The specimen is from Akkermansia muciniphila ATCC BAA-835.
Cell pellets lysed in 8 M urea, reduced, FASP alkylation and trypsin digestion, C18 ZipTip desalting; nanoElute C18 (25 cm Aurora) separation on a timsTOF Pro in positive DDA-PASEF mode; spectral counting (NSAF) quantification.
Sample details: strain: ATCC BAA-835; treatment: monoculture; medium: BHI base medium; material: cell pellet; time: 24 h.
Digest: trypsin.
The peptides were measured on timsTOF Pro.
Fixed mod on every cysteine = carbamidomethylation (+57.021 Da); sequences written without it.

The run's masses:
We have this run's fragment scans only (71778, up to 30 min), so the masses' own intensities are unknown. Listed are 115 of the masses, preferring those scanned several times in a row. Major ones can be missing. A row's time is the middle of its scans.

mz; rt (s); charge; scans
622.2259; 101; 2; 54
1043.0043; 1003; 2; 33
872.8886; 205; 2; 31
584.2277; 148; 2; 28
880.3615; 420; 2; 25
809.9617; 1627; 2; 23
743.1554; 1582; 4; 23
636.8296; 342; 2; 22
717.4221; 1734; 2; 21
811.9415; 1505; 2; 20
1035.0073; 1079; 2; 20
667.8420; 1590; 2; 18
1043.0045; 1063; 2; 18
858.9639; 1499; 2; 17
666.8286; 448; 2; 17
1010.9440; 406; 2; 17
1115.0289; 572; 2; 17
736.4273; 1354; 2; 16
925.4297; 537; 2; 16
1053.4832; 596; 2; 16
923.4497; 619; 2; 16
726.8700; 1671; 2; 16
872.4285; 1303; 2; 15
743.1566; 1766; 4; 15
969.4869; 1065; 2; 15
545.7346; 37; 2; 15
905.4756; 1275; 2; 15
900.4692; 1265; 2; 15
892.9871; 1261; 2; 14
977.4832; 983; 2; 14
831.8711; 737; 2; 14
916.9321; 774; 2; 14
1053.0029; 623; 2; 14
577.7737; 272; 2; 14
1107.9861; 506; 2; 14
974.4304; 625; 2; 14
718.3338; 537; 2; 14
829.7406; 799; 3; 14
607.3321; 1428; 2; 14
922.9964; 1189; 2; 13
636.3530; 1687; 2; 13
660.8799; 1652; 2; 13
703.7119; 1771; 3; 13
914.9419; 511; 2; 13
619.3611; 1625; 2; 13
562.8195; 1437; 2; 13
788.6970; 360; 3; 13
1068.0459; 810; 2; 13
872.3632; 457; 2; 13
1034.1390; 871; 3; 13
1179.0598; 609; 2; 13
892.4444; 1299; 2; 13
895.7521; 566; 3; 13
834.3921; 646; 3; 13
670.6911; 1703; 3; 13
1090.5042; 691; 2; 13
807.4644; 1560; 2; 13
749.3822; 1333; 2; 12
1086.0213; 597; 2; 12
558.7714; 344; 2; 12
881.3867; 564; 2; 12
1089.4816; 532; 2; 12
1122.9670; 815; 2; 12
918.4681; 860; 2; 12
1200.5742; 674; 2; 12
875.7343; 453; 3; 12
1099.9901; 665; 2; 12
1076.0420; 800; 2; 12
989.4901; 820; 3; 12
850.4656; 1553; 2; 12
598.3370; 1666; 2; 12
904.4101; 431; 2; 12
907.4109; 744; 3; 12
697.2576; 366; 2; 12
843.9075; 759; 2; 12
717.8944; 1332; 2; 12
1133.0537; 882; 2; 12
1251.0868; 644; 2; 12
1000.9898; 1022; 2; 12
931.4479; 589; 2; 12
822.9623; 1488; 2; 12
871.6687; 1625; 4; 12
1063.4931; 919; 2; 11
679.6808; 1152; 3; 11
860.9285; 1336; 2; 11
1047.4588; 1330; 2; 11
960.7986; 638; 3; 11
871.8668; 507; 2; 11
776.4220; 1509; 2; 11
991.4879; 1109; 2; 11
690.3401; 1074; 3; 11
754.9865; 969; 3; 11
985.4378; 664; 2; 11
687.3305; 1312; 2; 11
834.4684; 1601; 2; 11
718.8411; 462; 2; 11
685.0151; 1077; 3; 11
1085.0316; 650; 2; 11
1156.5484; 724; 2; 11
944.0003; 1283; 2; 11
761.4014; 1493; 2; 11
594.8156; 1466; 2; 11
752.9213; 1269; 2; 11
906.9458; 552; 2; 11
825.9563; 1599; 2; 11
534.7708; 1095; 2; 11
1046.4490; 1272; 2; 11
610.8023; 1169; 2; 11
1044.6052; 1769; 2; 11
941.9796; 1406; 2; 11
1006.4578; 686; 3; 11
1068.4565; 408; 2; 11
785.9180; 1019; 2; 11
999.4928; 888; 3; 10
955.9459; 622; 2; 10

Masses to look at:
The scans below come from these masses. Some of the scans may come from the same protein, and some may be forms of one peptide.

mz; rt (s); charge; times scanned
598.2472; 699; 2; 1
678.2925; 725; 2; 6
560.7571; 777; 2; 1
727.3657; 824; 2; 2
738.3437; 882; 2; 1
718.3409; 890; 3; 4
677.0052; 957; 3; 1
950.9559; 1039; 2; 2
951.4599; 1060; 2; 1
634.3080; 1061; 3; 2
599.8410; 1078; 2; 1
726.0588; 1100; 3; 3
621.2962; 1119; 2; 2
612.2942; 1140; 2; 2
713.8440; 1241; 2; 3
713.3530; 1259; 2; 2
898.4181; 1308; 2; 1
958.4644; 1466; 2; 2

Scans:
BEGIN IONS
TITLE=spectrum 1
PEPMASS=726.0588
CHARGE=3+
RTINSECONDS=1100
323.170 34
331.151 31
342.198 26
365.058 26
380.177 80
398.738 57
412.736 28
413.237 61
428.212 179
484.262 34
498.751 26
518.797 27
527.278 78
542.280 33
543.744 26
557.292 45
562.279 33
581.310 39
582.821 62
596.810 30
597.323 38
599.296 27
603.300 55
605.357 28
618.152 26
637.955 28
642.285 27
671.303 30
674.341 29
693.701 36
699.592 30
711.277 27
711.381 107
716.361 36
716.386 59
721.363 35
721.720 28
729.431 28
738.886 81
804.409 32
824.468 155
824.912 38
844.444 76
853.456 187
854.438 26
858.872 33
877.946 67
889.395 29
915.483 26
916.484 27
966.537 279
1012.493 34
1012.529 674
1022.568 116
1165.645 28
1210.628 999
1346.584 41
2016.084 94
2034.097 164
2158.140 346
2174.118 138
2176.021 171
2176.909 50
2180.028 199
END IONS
Assignments: y4 (603.30), y5 (716.39), y6 (844.44), y7 (915.48), y8 (1012.53), y9^2 (557.29), y10 (1210.63), y18 (2034.10), b9 (853.46), b10 (966.54), b12^2 (582.82), y10-H2O^2 (596.81), y18-H2O (2016.08), y7 isotope (916.48)
Peptide: AAPPKPYGAIPTPAQINWQR
Est. probability: 90%

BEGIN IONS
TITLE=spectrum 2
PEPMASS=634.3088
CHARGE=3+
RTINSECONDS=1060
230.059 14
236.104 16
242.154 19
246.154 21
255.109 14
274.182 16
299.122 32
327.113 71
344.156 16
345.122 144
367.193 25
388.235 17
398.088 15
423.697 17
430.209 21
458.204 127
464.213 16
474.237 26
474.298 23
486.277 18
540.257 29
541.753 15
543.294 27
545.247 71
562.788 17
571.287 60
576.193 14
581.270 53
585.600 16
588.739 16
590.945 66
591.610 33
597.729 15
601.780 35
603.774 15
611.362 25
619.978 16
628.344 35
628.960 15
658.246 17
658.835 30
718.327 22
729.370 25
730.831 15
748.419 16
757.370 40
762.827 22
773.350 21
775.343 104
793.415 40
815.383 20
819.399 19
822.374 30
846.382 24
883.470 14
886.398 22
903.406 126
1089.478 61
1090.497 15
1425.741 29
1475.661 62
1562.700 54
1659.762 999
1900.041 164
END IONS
Assignments: y2 (246.15), y5 (581.27), y6 (718.33), y7 (775.34), y8 (846.38), y8^2 (423.70), y9 (903.41), y10 (1089.48), y10^2 (545.25), y11^2 (601.78), y13 (1475.66), y14 (1562.70), y15 (1659.76), b2 (242.15), y3-NH3 (344.16), y14-NH3^2 (773.35), internal-PSC-H2O (327.11), internal-PSC (345.12), internal-PSCI (458.20), internal-SCII (474.24), internal-PSCII (571.29), internal-PSCIIW (757.37)
Peptide: IQPSCIIWGAGHYGDAR
Est. probability: 99%

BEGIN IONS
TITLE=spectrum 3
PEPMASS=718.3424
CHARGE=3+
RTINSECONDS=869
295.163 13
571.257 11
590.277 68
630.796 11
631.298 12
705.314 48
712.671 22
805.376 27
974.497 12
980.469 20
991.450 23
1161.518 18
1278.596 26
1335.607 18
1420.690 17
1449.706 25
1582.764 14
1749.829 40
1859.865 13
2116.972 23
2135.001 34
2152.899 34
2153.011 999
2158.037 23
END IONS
Assignments: y9 (705.31), y12 (974.50), y17 (1582.76), y19 (1859.87), b5 (571.26), b7 (805.38), b8 (991.45), b10^2 (590.28), b11 (1278.60), b12 (1335.61), b10-H2O (1161.52), b11-H2O^2 (630.80), b11-NH3^2 (631.30), prec-NH3^3 (712.67), prec (2153.01)
Peptide: GHVNYPHWSTVGLN[+0.9840]GGGGGTGK
Est. probability: 85%

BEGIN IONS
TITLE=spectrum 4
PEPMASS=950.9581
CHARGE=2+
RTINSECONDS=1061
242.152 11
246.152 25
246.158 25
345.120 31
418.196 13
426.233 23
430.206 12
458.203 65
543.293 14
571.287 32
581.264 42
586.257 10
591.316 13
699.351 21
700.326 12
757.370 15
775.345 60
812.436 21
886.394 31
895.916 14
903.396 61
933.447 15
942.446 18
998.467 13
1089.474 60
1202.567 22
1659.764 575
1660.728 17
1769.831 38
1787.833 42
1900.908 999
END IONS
The same neutral mass as scan 2, in a different charge state and at about the same time. The peaks in common include that scan's b2, y2, y5, y7, y9, y10 and y15.
Assignments: y2 (246.16), y4 (418.20), y5 (581.26), y7 (775.35), y9 (903.40), y10 (1089.47), y11 (1202.57), y15 (1659.76), y16 (1787.83), b2 (242.15), b4 (426.23), b5 (586.26), b6 (699.35), b7 (812.44), y6-H2O (700.33), y9-NH3 (886.39), y16-H2O (1769.83), prec-NH3^2 (942.45), prec (1900.91), internal-PSC (345.12), internal-PSCI (458.20), internal-PSCII (571.29), internal-PSCIIW (757.37)
Peptide: IQPSCIIWGAGHYGDAR
Est. probability: 99%

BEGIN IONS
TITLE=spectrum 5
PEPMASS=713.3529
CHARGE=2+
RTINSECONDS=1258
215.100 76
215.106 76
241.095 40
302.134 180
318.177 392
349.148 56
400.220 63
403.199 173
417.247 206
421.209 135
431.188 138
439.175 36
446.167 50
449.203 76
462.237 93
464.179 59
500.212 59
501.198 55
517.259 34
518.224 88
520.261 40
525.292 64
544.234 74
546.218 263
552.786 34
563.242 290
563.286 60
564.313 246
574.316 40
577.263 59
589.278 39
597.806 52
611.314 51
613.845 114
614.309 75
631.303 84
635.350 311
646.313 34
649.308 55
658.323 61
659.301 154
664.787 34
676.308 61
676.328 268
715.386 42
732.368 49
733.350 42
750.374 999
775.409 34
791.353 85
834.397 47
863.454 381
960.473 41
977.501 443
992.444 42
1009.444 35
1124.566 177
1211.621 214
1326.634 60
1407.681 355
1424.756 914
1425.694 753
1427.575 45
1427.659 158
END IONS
Assignments: y3 (318.18), y4 (417.25), y5 (564.31), y6 (635.35), y7 (750.37), y8 (863.45), y9 (977.50), y10 (1124.57), y11 (1211.62), y12 (1326.63), b2 (215.10), b3 (302.13), b4 (449.20), b5 (563.24), b6 (676.33), b7 (791.35), b9 (1009.44), y4-NH3 (400.22), y7-H2O (732.37), y7-NH3 (733.35), y9-NH3 (960.47), b4-H2O (431.19), b5-NH3 (546.22), b6-H2O (658.32), b6-NH3 (659.30), b9-NH3 (992.44), a4 (421.21), prec (1425.69), internal-SFN (349.15), internal-SFNI (462.24), internal-DSFN (464.18)
Peptide: VDSFNIDAFVNGK
Est. probability: 99%

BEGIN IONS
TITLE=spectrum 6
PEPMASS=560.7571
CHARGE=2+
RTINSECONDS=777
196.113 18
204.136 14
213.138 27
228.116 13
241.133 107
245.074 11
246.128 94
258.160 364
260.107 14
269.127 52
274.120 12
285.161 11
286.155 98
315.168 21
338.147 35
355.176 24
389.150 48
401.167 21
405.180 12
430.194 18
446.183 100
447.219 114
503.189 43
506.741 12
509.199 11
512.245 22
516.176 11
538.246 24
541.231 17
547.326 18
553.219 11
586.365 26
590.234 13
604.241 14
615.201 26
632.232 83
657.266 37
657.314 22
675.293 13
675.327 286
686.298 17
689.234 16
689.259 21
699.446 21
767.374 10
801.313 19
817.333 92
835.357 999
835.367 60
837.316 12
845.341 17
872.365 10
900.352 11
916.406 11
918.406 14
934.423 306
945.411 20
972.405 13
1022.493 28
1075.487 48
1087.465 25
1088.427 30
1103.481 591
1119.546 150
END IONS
Assignments: y2 (204.14), y4 (447.22), y6 (675.33), y7 (835.36), y8 (934.42), b2 (286.16), b3 (446.18), y3-H2O (315.17), y4-NH3 (430.19), y6-H2O (657.31), y8-H2O (916.41), b7-NH3 (900.35), a2 (258.16), internal-CI-CO (246.13), internal-VC (260.11), internal-CI (274.12), internal-CID (389.15), internal-CIDN (503.19)
Peptide: WVCIDNEGK
Est. probability: 99%

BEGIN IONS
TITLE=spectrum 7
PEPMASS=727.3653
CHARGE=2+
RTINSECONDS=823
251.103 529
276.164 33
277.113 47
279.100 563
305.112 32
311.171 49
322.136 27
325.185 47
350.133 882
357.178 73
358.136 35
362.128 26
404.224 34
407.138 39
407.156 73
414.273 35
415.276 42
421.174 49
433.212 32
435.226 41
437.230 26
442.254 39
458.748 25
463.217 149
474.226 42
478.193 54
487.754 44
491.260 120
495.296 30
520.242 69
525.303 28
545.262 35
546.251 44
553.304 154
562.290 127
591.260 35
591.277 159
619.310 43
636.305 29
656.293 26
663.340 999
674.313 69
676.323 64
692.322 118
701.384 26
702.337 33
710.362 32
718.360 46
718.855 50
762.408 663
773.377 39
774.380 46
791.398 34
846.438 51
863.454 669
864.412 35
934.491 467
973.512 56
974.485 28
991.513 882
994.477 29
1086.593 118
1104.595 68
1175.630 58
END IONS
Assignments: y2 (276.16), y3 (404.22), y4 (491.26), y5 (562.29), y6 (663.34), y7 (762.41), y8 (863.45), y9 (934.49), y10 (991.51), y11 (1104.60), y12 (1175.63), b2 (279.10), b3 (350.13), b4 (463.22), b5 (520.24), b6 (591.28), b7 (692.32), b8 (791.40), y4-NH3 (474.23), y5-NH3 (545.26), y9-H2O^2 (458.75), y10-NH3 (974.49), y11-H2O (1086.59), b7-H2O (674.31), b8-H2O (773.38), a2 (251.10), a3 (322.14), prec-H2O^2 (718.36), prec-NH3^2 (718.86)
Peptide: DYALGATVTASQTR
Est. probability: 99%

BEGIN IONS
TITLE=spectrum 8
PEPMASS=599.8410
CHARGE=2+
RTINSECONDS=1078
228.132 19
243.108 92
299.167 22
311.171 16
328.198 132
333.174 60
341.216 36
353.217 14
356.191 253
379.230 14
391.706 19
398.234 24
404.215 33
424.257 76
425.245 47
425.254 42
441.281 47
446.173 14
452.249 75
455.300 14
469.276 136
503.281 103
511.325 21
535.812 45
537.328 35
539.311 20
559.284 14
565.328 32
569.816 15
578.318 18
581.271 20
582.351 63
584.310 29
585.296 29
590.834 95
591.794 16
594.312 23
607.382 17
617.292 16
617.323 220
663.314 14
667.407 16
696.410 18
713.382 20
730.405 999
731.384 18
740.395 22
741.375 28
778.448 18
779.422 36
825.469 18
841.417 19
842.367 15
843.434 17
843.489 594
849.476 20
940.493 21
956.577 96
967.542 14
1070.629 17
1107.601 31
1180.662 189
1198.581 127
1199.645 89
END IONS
Assignments: y3 (333.17), y4 (404.22), y5 (503.28), y6 (617.32), y7 (730.41), y8 (843.49), y9 (956.58), y10 (1070.63), y10^2 (535.81), b3 (243.11), b4 (356.19), b5 (469.28), b6 (582.35), b7 (696.41), y7-NH3 (713.38), y8-H2O (825.47), b5-NH3 (452.25), b6-NH3 (565.33), b8-NH3 (778.45), b9-NH3 (849.48), a4 (328.20), a5 (441.28), prec-H2O^2 (590.83), internal-NL (228.13), internal-NLI (341.22)
Peptide: GANLILNVAADK
Est. probability: 99%

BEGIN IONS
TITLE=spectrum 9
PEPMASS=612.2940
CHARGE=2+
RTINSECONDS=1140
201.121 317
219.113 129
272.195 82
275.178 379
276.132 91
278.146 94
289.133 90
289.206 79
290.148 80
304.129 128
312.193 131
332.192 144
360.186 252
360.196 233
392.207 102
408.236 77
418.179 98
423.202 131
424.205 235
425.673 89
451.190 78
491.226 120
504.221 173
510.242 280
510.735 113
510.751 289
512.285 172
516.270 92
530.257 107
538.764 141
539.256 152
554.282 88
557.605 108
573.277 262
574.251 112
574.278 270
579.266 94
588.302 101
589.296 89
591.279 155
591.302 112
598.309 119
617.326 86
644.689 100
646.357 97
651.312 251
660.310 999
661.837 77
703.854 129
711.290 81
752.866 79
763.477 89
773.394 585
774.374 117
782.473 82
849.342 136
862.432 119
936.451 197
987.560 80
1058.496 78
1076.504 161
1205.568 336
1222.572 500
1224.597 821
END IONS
Assignments: y2 (290.15), y4 (573.28), y5 (660.31), y6 (773.39), y7 (936.45), y8^2 (510.24), y9 (1076.50), y9^2 (538.76), b4 (451.19), b6 (651.31), y9-H2O (1058.50), y9-NH3^2 (530.26), a4 (423.20), internal-GT[-18.0106]Y (304.13)
Peptide: FGT[-18.0106]YLSPWDR
Est. probability: 90%

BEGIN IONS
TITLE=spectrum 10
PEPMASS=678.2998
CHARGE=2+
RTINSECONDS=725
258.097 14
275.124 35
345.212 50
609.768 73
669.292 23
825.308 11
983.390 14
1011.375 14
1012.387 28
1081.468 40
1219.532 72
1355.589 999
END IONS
Assignments: y3 (345.21), y9 (1081.47), y10^2 (609.77), b2 (275.12), b7 (825.31), b8 (1011.38), a8 (983.39), prec-H2O^2 (669.29), prec (1355.59)
Peptide: HHDGFCAWPTK
Est. probability: 90%

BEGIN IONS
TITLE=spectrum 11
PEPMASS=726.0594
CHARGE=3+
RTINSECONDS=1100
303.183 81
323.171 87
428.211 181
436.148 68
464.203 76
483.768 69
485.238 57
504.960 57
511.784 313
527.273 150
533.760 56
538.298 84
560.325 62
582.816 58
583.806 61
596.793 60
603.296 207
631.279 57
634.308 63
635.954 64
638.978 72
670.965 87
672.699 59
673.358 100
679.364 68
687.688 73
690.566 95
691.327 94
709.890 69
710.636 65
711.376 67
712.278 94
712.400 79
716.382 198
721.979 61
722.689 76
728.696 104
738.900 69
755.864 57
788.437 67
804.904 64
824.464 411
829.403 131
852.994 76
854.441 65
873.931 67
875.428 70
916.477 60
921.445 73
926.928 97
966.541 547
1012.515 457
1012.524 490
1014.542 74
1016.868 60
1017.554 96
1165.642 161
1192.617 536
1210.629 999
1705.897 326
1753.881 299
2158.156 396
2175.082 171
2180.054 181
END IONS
The same precursor as scan 1 and at about the same time. Shared peaks include scan 1's b10, b12^2, y4, y5, y8 and y10.
Assignments: y2 (303.18), y4 (603.30), y5 (716.38), y8 (1012.52), y10 (1210.63), y18^2 (1017.55), b10 (966.54), b10^2 (483.77), b12^2 (582.82), y10-H2O (1192.62)
Peptide: AAPPKPYGAIPTPAQINWQR
Est. probability: 90%

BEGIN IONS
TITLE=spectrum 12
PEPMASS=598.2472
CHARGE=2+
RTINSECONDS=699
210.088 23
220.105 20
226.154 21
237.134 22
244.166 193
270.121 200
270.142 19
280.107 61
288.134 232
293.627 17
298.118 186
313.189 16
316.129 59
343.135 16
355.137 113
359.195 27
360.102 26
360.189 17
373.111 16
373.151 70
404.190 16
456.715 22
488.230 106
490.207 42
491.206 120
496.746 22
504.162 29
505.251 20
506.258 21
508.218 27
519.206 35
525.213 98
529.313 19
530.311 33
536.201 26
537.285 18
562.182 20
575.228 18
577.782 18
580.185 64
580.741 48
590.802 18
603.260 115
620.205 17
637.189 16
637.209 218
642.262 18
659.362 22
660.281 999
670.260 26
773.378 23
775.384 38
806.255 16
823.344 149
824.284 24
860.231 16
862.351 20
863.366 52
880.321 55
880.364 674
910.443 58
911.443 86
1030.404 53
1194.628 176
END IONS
Assignments: y2 (244.17), y3 (359.20), y4 (488.23), y5 (603.26), y6 (660.28), y7 (823.34), y8 (880.36), b2 (316.13), b3 (373.15), y2-H2O (226.15), y6-H2O (642.26), y8-H2O (862.35), y9-NH3^2 (525.21), b2-H2O (298.12), b3-H2O (355.14), b5-H2O (575.23), a2 (288.13), internal-DED (360.10)
Peptide: EWGYGDEDPK
Est. probability: 99%

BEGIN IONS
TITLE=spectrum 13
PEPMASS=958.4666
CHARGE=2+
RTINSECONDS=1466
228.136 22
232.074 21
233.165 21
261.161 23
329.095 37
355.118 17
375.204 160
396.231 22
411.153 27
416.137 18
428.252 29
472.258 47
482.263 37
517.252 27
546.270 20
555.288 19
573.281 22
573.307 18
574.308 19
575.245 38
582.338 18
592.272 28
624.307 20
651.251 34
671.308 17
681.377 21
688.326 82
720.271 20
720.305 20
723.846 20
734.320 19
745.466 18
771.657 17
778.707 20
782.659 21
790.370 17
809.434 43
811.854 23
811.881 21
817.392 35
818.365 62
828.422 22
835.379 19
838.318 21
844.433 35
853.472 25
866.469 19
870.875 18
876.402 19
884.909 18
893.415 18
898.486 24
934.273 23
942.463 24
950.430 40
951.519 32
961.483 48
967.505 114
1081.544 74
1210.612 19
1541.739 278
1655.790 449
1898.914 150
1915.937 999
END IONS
Assignments: y4 (482.26), y7 (809.43), y9 (967.51), y10 (1081.54), y14 (1541.74), y15 (1655.79), b2 (261.16), b3 (375.20), b4 (472.26), b5 (573.31), b6 (688.33), y11-H2O (1210.61), y16-NH3^2 (893.42), b5-H2O (555.29), b6-NH3 (671.31), b7-H2O (817.39), b7-NH3 (818.37), a2 (233.17), prec (1915.94), internal-PTDFN (575.25)
Peptide: IFNPTDFNASDIVSTFK
Est. probability: 90%

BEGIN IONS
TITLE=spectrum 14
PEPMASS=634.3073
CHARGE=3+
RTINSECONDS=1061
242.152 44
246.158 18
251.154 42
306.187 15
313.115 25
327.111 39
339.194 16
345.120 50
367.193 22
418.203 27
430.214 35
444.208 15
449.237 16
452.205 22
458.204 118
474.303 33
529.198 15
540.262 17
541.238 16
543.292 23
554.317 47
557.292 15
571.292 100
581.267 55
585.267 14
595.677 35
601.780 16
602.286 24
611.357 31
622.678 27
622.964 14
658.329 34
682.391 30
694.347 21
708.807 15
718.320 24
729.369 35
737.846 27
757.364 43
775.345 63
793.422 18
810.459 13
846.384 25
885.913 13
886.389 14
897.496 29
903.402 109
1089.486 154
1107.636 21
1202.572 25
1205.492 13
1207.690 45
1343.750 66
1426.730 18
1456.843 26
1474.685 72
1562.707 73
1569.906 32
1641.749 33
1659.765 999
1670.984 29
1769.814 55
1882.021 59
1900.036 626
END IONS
Same neutral mass as scan 4, in a different charge state and at about the same time. Recurring here: that scan's y2, y4, y5, y7, y9, y10, y11 and y15.
Assignments: y2 (246.16), y4 (418.20), y5 (581.27), y6 (718.32), y7 (775.35), y8 (846.38), y9 (903.40), y9^2 (452.21), y10 (1089.49), y11 (1202.57), y11^2 (601.78), y12^2 (658.33), y14 (1562.71), y15 (1659.77), b2 (242.15), y9-NH3 (886.39), y15-H2O (1641.75), y16-H2O (1769.81), y16-NH3^2 (885.91), internal-PSC-H2O (327.11), internal-PSC (345.12), internal-PSCI (458.20), internal-PSCII (571.29), internal-PSCIIW (757.36)
Peptide: IQPSCIIWGAGHYGDAR
Est. probability: 99%

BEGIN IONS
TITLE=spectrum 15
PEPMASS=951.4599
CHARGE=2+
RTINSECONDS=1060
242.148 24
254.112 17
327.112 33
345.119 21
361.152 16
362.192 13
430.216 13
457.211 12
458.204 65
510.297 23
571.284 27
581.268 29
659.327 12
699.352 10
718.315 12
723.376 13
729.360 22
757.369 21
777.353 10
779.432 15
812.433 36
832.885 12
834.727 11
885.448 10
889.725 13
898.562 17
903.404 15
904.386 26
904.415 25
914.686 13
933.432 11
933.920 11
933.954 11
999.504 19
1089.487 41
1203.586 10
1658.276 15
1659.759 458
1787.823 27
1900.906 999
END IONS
Assignments: y5 (581.27), y6 (718.32), y9 (903.40), y10 (1089.49), y15 (1659.76), y16 (1787.82), b2 (242.15), b6 (699.35), b7 (812.43), prec (1900.91), internal-PSC-H2O (327.11), internal-PSC (345.12), internal-SCI (361.15), internal-PSCI (458.20), internal-PSCIIW (757.37), y9 isotope (904.42)
Peptide: IQPSCIIWGAGHYGDAR as its M+1 isotope
Est. probability: 80%

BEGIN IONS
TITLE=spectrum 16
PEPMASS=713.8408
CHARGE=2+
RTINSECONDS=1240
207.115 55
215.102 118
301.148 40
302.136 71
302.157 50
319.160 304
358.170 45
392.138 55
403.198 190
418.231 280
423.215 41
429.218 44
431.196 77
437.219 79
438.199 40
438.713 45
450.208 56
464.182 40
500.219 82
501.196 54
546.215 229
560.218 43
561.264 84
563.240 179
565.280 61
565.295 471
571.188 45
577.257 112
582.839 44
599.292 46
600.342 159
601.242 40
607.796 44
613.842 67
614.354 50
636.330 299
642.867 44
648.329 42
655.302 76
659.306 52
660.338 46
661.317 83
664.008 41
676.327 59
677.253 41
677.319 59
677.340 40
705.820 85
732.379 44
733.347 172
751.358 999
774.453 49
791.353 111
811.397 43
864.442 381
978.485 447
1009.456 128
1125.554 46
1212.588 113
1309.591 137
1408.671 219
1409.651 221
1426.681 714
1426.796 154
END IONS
Relative to scan 5, this peptide measures about 0.98 Da heavier. Shared peaks include scan 5's b2, b3, b5, b6, b7 and b9. Moved by the same mass: that scan's y3 to 319.16, y4 to 418.23, y5 to 565.30, y6 to 636.33, y7 to 751.36.
Assignments: y3 (319.16), y4 (418.23), y5 (565.30), y6 (636.33), y7 (751.36), y8 (864.44), y9 (978.49), y10 (1125.55), y11 (1212.59), b2 (215.10), b3 (302.14), b5 (563.24), b6 (676.33), b7 (791.35), b9 (1009.46), y3-H2O (301.15), y7-H2O (733.35), y12-H2O (1309.59), y12-H2O^2 (655.30), b5-NH3 (546.22), b6-NH3 (659.31), a6 (648.33), prec (1426.68)
Peptide: VDSFNIDAFVN[+0.9840]GK
Est. probability: 95%

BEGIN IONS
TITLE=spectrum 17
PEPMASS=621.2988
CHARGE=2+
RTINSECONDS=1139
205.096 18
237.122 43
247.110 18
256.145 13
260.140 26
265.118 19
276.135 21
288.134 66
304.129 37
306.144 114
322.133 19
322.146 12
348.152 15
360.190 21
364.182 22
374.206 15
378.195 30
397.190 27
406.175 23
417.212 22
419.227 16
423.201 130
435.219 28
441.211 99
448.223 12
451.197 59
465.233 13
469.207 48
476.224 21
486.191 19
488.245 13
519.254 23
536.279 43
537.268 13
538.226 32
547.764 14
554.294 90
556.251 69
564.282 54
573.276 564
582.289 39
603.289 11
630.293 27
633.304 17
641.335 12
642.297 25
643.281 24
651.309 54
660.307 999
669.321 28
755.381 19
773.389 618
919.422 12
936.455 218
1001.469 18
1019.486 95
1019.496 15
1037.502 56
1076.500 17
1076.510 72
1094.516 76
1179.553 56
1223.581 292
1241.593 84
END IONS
Relative to scan 9, this peptide measures about 18.01 Da heavier. The peaks in common include scan 9's y4, y5, y6 and y7. Shifted by that mass, divided by the ion's charge: that scan's b4 to 469.21, b6 to 669.32, y8^2 to 519.25, y9 to 1094.52, y9^2 to 547.76.
Assignments: y3 (476.22), y4 (573.28), y5 (660.31), y6 (773.39), y7 (936.46), y8 (1037.50), y8^2 (519.25), y9 (1094.52), y9^2 (547.76), b2 (205.10), b3 (306.14), b4 (469.21), b5 (582.29), b6 (669.32), y4-NH3 (556.25), y5-H2O (642.30), y5-NH3 (643.28), y5-NH3^2 (322.15), y6-H2O (755.38), y6-H2O^2 (378.20), y7-NH3 (919.42), y8-H2O (1019.50), y9-H2O (1076.51), b3-H2O (288.13), b4-H2O (451.20), b5-H2O (564.28), b6-H2O (651.31), a4 (441.21), a5 (554.29), prec (1241.59), internal-TY-CO (237.12), internal-TY (265.12), internal-GTYL (435.22), internal-TYLS (465.23)
Peptide: FGTYLSPWDR
Est. probability: 99%

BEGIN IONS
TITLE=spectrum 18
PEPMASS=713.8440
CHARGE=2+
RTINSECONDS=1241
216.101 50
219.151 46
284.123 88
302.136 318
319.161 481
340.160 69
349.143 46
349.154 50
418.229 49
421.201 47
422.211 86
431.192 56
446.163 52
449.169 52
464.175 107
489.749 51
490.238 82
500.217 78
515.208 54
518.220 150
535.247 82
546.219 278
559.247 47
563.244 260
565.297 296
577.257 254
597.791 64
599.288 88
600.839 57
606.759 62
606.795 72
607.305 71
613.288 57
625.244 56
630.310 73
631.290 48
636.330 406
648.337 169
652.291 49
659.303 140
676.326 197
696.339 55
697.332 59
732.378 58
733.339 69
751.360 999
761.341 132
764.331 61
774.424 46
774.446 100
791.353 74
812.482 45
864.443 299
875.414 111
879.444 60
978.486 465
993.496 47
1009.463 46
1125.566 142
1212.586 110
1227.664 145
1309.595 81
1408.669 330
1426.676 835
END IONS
Same precursor as scan 16 and at about the same time. Shared peaks include that scan's y3, y4, y5, y6, y7, y8, y9 and y11.
Assignments: y3 (319.16), y4 (418.23), y5 (565.30), y6 (636.33), y7 (751.36), y8 (864.44), y9 (978.49), y9^2 (489.75), y11 (1212.59), y11^2 (606.80), b3 (302.14), b5 (563.24), b6 (676.33), b7 (791.35), b9 (1009.46), y11-H2O^2 (597.79), y12-H2O (1309.60), b3-H2O (284.12), b4-H2O (431.19), b5-NH3 (546.22), b6-NH3 (659.30), a5 (535.25), a6 (648.34), prec (1426.68), internal-DSFN (464.18)
Peptide: VDSFNIDAFVN[+0.9840]GK
Est. probability: 95%

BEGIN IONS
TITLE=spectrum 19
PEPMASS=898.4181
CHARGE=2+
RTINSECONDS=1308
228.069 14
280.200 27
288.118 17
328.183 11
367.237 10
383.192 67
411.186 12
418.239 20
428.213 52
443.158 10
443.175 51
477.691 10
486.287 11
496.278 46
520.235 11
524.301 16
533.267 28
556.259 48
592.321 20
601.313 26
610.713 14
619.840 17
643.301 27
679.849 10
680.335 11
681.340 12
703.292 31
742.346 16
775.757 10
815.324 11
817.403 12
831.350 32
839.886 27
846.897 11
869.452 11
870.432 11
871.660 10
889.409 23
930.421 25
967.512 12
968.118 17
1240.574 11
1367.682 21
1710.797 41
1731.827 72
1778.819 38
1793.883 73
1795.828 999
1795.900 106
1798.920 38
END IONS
Assignments: y4 (418.24), y5 (533.27), y6 (680.34), y10 (1240.57), b4 (443.18), b5 (556.26), b6 (703.29), b7 (831.35), b8 (930.42), prec-H2O^2 (889.41), prec (1795.83)
Peptide: SPEELM[+15.9949]QVWFDSVGR
Est. probability: 90%

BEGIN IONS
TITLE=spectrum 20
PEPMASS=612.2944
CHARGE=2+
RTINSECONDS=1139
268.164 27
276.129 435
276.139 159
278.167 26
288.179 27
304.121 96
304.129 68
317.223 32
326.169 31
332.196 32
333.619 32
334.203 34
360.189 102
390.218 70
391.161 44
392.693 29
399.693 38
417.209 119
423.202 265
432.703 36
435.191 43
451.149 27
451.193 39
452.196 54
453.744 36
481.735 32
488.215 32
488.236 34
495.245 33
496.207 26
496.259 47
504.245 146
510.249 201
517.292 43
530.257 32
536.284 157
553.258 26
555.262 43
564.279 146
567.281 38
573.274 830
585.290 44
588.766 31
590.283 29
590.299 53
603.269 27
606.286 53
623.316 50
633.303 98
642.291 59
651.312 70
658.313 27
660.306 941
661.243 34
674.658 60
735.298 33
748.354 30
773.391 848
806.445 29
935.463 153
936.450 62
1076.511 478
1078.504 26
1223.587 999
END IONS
Same precursor as scan 9 and at about the same time. The peaks in common include that scan's b4, b6, y4, y5, y6, y7, y8^2 and y9.
Assignments: y4 (573.27), y5 (660.31), y6 (773.39), y7 (936.45), y8^2 (510.25), y9 (1076.51), b4 (451.19), b5 (564.28), b6 (651.31), b7 (748.35), y4-H2O (555.26), y5-H2O (642.29), b6-H2O (633.30), a4 (423.20), a5 (536.28), a6 (623.32), internal-GT[-18.0106]Y (304.13), internal-T[-18.0106]YL (360.19), internal-GT[-18.0106]YL (417.21)
Peptide: FGT[-18.0106]YLSPWDR
Est. probability: 90%

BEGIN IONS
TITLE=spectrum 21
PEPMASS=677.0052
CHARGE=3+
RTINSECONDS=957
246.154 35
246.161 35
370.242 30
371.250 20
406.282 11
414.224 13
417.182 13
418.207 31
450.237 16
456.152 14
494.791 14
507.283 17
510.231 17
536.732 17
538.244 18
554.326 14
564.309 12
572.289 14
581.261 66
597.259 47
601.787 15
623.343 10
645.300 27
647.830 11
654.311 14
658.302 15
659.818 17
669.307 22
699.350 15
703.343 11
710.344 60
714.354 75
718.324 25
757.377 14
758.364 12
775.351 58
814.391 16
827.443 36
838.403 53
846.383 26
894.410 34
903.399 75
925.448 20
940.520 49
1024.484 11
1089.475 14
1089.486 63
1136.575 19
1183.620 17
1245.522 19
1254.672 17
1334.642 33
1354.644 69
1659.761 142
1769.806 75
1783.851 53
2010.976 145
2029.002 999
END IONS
Relative to scan 2, the neutral mass is about 128.09 Da heavier. Recurring here: scan 2's y5, y6, y7, y8, y9, y10, y11^2 and y15. Moved by the same mass: scan 2's b2 to 370.24 (b3 here).
Assignments: y2 (246.15), y4 (418.21), y5 (581.26), y6 (718.32), y7 (775.35), y8 (846.38), y9 (903.40), y10 (1089.49), y11^2 (601.79), y15 (1659.76), y16^2 (894.41), b3 (370.24), b5 (554.33), b6 (714.35), b7 (827.44), b7^2 (414.22), b8 (940.52), b10 (1183.62), b11 (1254.67), b16 (1783.85), y10-NH3^2 (536.73), y16-H2O (1769.81), b12-NH3^2 (647.83), prec (2029.00)
Peptide: KIQPSCIIWGAGHYGDAR
Est. probability: 99%
Likely interfering peptide: VTEWQLSYDGR, 2+, precursor 677.32. Ions: y4 (510.23), y5 (597.26), y6 (710.34), y7 (838.40), y8 (1024.48)

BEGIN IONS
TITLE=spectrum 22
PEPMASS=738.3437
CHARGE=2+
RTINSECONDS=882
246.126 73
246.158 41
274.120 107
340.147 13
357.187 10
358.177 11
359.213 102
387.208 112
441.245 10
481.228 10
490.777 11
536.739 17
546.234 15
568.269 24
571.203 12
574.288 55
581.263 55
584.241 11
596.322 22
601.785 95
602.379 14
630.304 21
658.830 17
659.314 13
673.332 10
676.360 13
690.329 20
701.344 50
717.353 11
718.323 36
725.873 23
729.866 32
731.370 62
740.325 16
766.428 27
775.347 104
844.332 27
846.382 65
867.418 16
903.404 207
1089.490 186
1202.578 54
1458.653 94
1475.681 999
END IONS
Against scan 14, this peptide measures about 425.23 Da lighter. Recurring here: that scan's y5, y6, y7, y8, y9, y10, y11 and y11^2.
Assignments: y2 (246.16), y5 (581.26), y6 (718.32), y7 (775.35), y8 (846.38), y9 (903.40), y10 (1089.49), y11 (1202.58), y11^2 (601.79), b2 (274.12), b3 (387.21), b5 (630.30), b6 (701.34), y10-NH3^2 (536.74), a2 (246.13), a3 (359.21), prec (1475.68)
Peptide: CIIWGAGHYGDAR
Est. probability: 99%

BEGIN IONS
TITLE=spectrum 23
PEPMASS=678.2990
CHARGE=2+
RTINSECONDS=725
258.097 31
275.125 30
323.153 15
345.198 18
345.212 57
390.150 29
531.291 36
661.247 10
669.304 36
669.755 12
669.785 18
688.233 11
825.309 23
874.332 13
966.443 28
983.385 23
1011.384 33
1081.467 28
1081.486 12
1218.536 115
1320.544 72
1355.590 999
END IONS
The same precursor as scan 10 and at about the same time. Shared peaks include that scan's b2, b7, b8, y3 and y9.
Assignments: y3 (345.21), y4 (531.29), y8 (966.44), y9 (1081.49), y10 (1218.54), b2 (275.13), b3 (390.15), b7 (825.31), b8 (1011.38), a8 (983.39), prec-NH3^2 (669.79), prec (1355.59)
Peptide: HHDGFCAWPTK
Est. probability: 99%

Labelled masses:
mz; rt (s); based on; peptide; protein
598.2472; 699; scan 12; EWGYGDEDPK; alpha-L-fucosidase (B2UNB9)
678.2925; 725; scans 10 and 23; HHDGFCAWPTK; alpha-L-fucosidase (B2UNB9)
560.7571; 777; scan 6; WVCIDNEGK; alpha-L-fucosidase (B2UNB9)
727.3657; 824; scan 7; DYALGATVTASQTR; alpha-L-fucosidase (B2UNB9)
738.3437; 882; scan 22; CIIWGAGHYGDAR; alpha-L-fucosidase (B2UNB9)
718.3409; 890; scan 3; GHVNYPHWSTVGLN[+0.9840]GGGGGTGK; alpha-L-fucosidase (B2UNB9)
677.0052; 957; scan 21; KIQPSCIIWGAGHYGDAR; alpha-L-fucosidase (B2UNB9)
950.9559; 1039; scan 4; IQPSCIIWGAGHYGDAR; alpha-L-fucosidase (B2UNB9)
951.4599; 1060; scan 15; IQPSCIIWGAGHYGDAR as its M+1 isotope (uncertain); alpha-L-fucosidase (B2UNB9), if the peptide is right
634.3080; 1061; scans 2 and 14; IQPSCIIWGAGHYGDAR; alpha-L-fucosidase (B2UNB9)
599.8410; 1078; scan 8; GANLILNVAADK; alpha-L-fucosidase (B2UNB9)
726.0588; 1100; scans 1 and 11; AAPPKPYGAIPTPAQINWQR; alpha-L-fucosidase (B2UNB9)
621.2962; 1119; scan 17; FGTYLSPWDR; alpha-L-fucosidase (B2UNB9)
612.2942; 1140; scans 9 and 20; FGT[-18.0106]YLSPWDR; alpha-L-fucosidase (B2UNB9)
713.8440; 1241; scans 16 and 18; VDSFNIDAFVN[+0.9840]GK; alpha-L-fucosidase (B2UNB9)
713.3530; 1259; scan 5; VDSFNIDAFVNGK; alpha-L-fucosidase (B2UNB9)
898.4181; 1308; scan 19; SPEELM[+15.9949]QVWFDSVGR; alpha-L-fucosidase (B2UNB9)
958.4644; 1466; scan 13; IFNPTDFNASDIVSTFK; alpha-L-fucosidase (B2UNB9)

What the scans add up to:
- Scans 1, 2, 3, 4, 5, 6, 7, 8, 9, 10, 11, 12, 13, 14, 16, 17, 18, 19, 20, 21, 22 and 23: 14 peptides of alpha-L-fucosidase (Amuc_0392, B2UNB9). These scans cover residues 40-59, 77-103, 116-126, 159-168, 238-255, 262-283, 315-341, 367-380 and 436-457 of its 709 residues. Scan 15 may belong here too.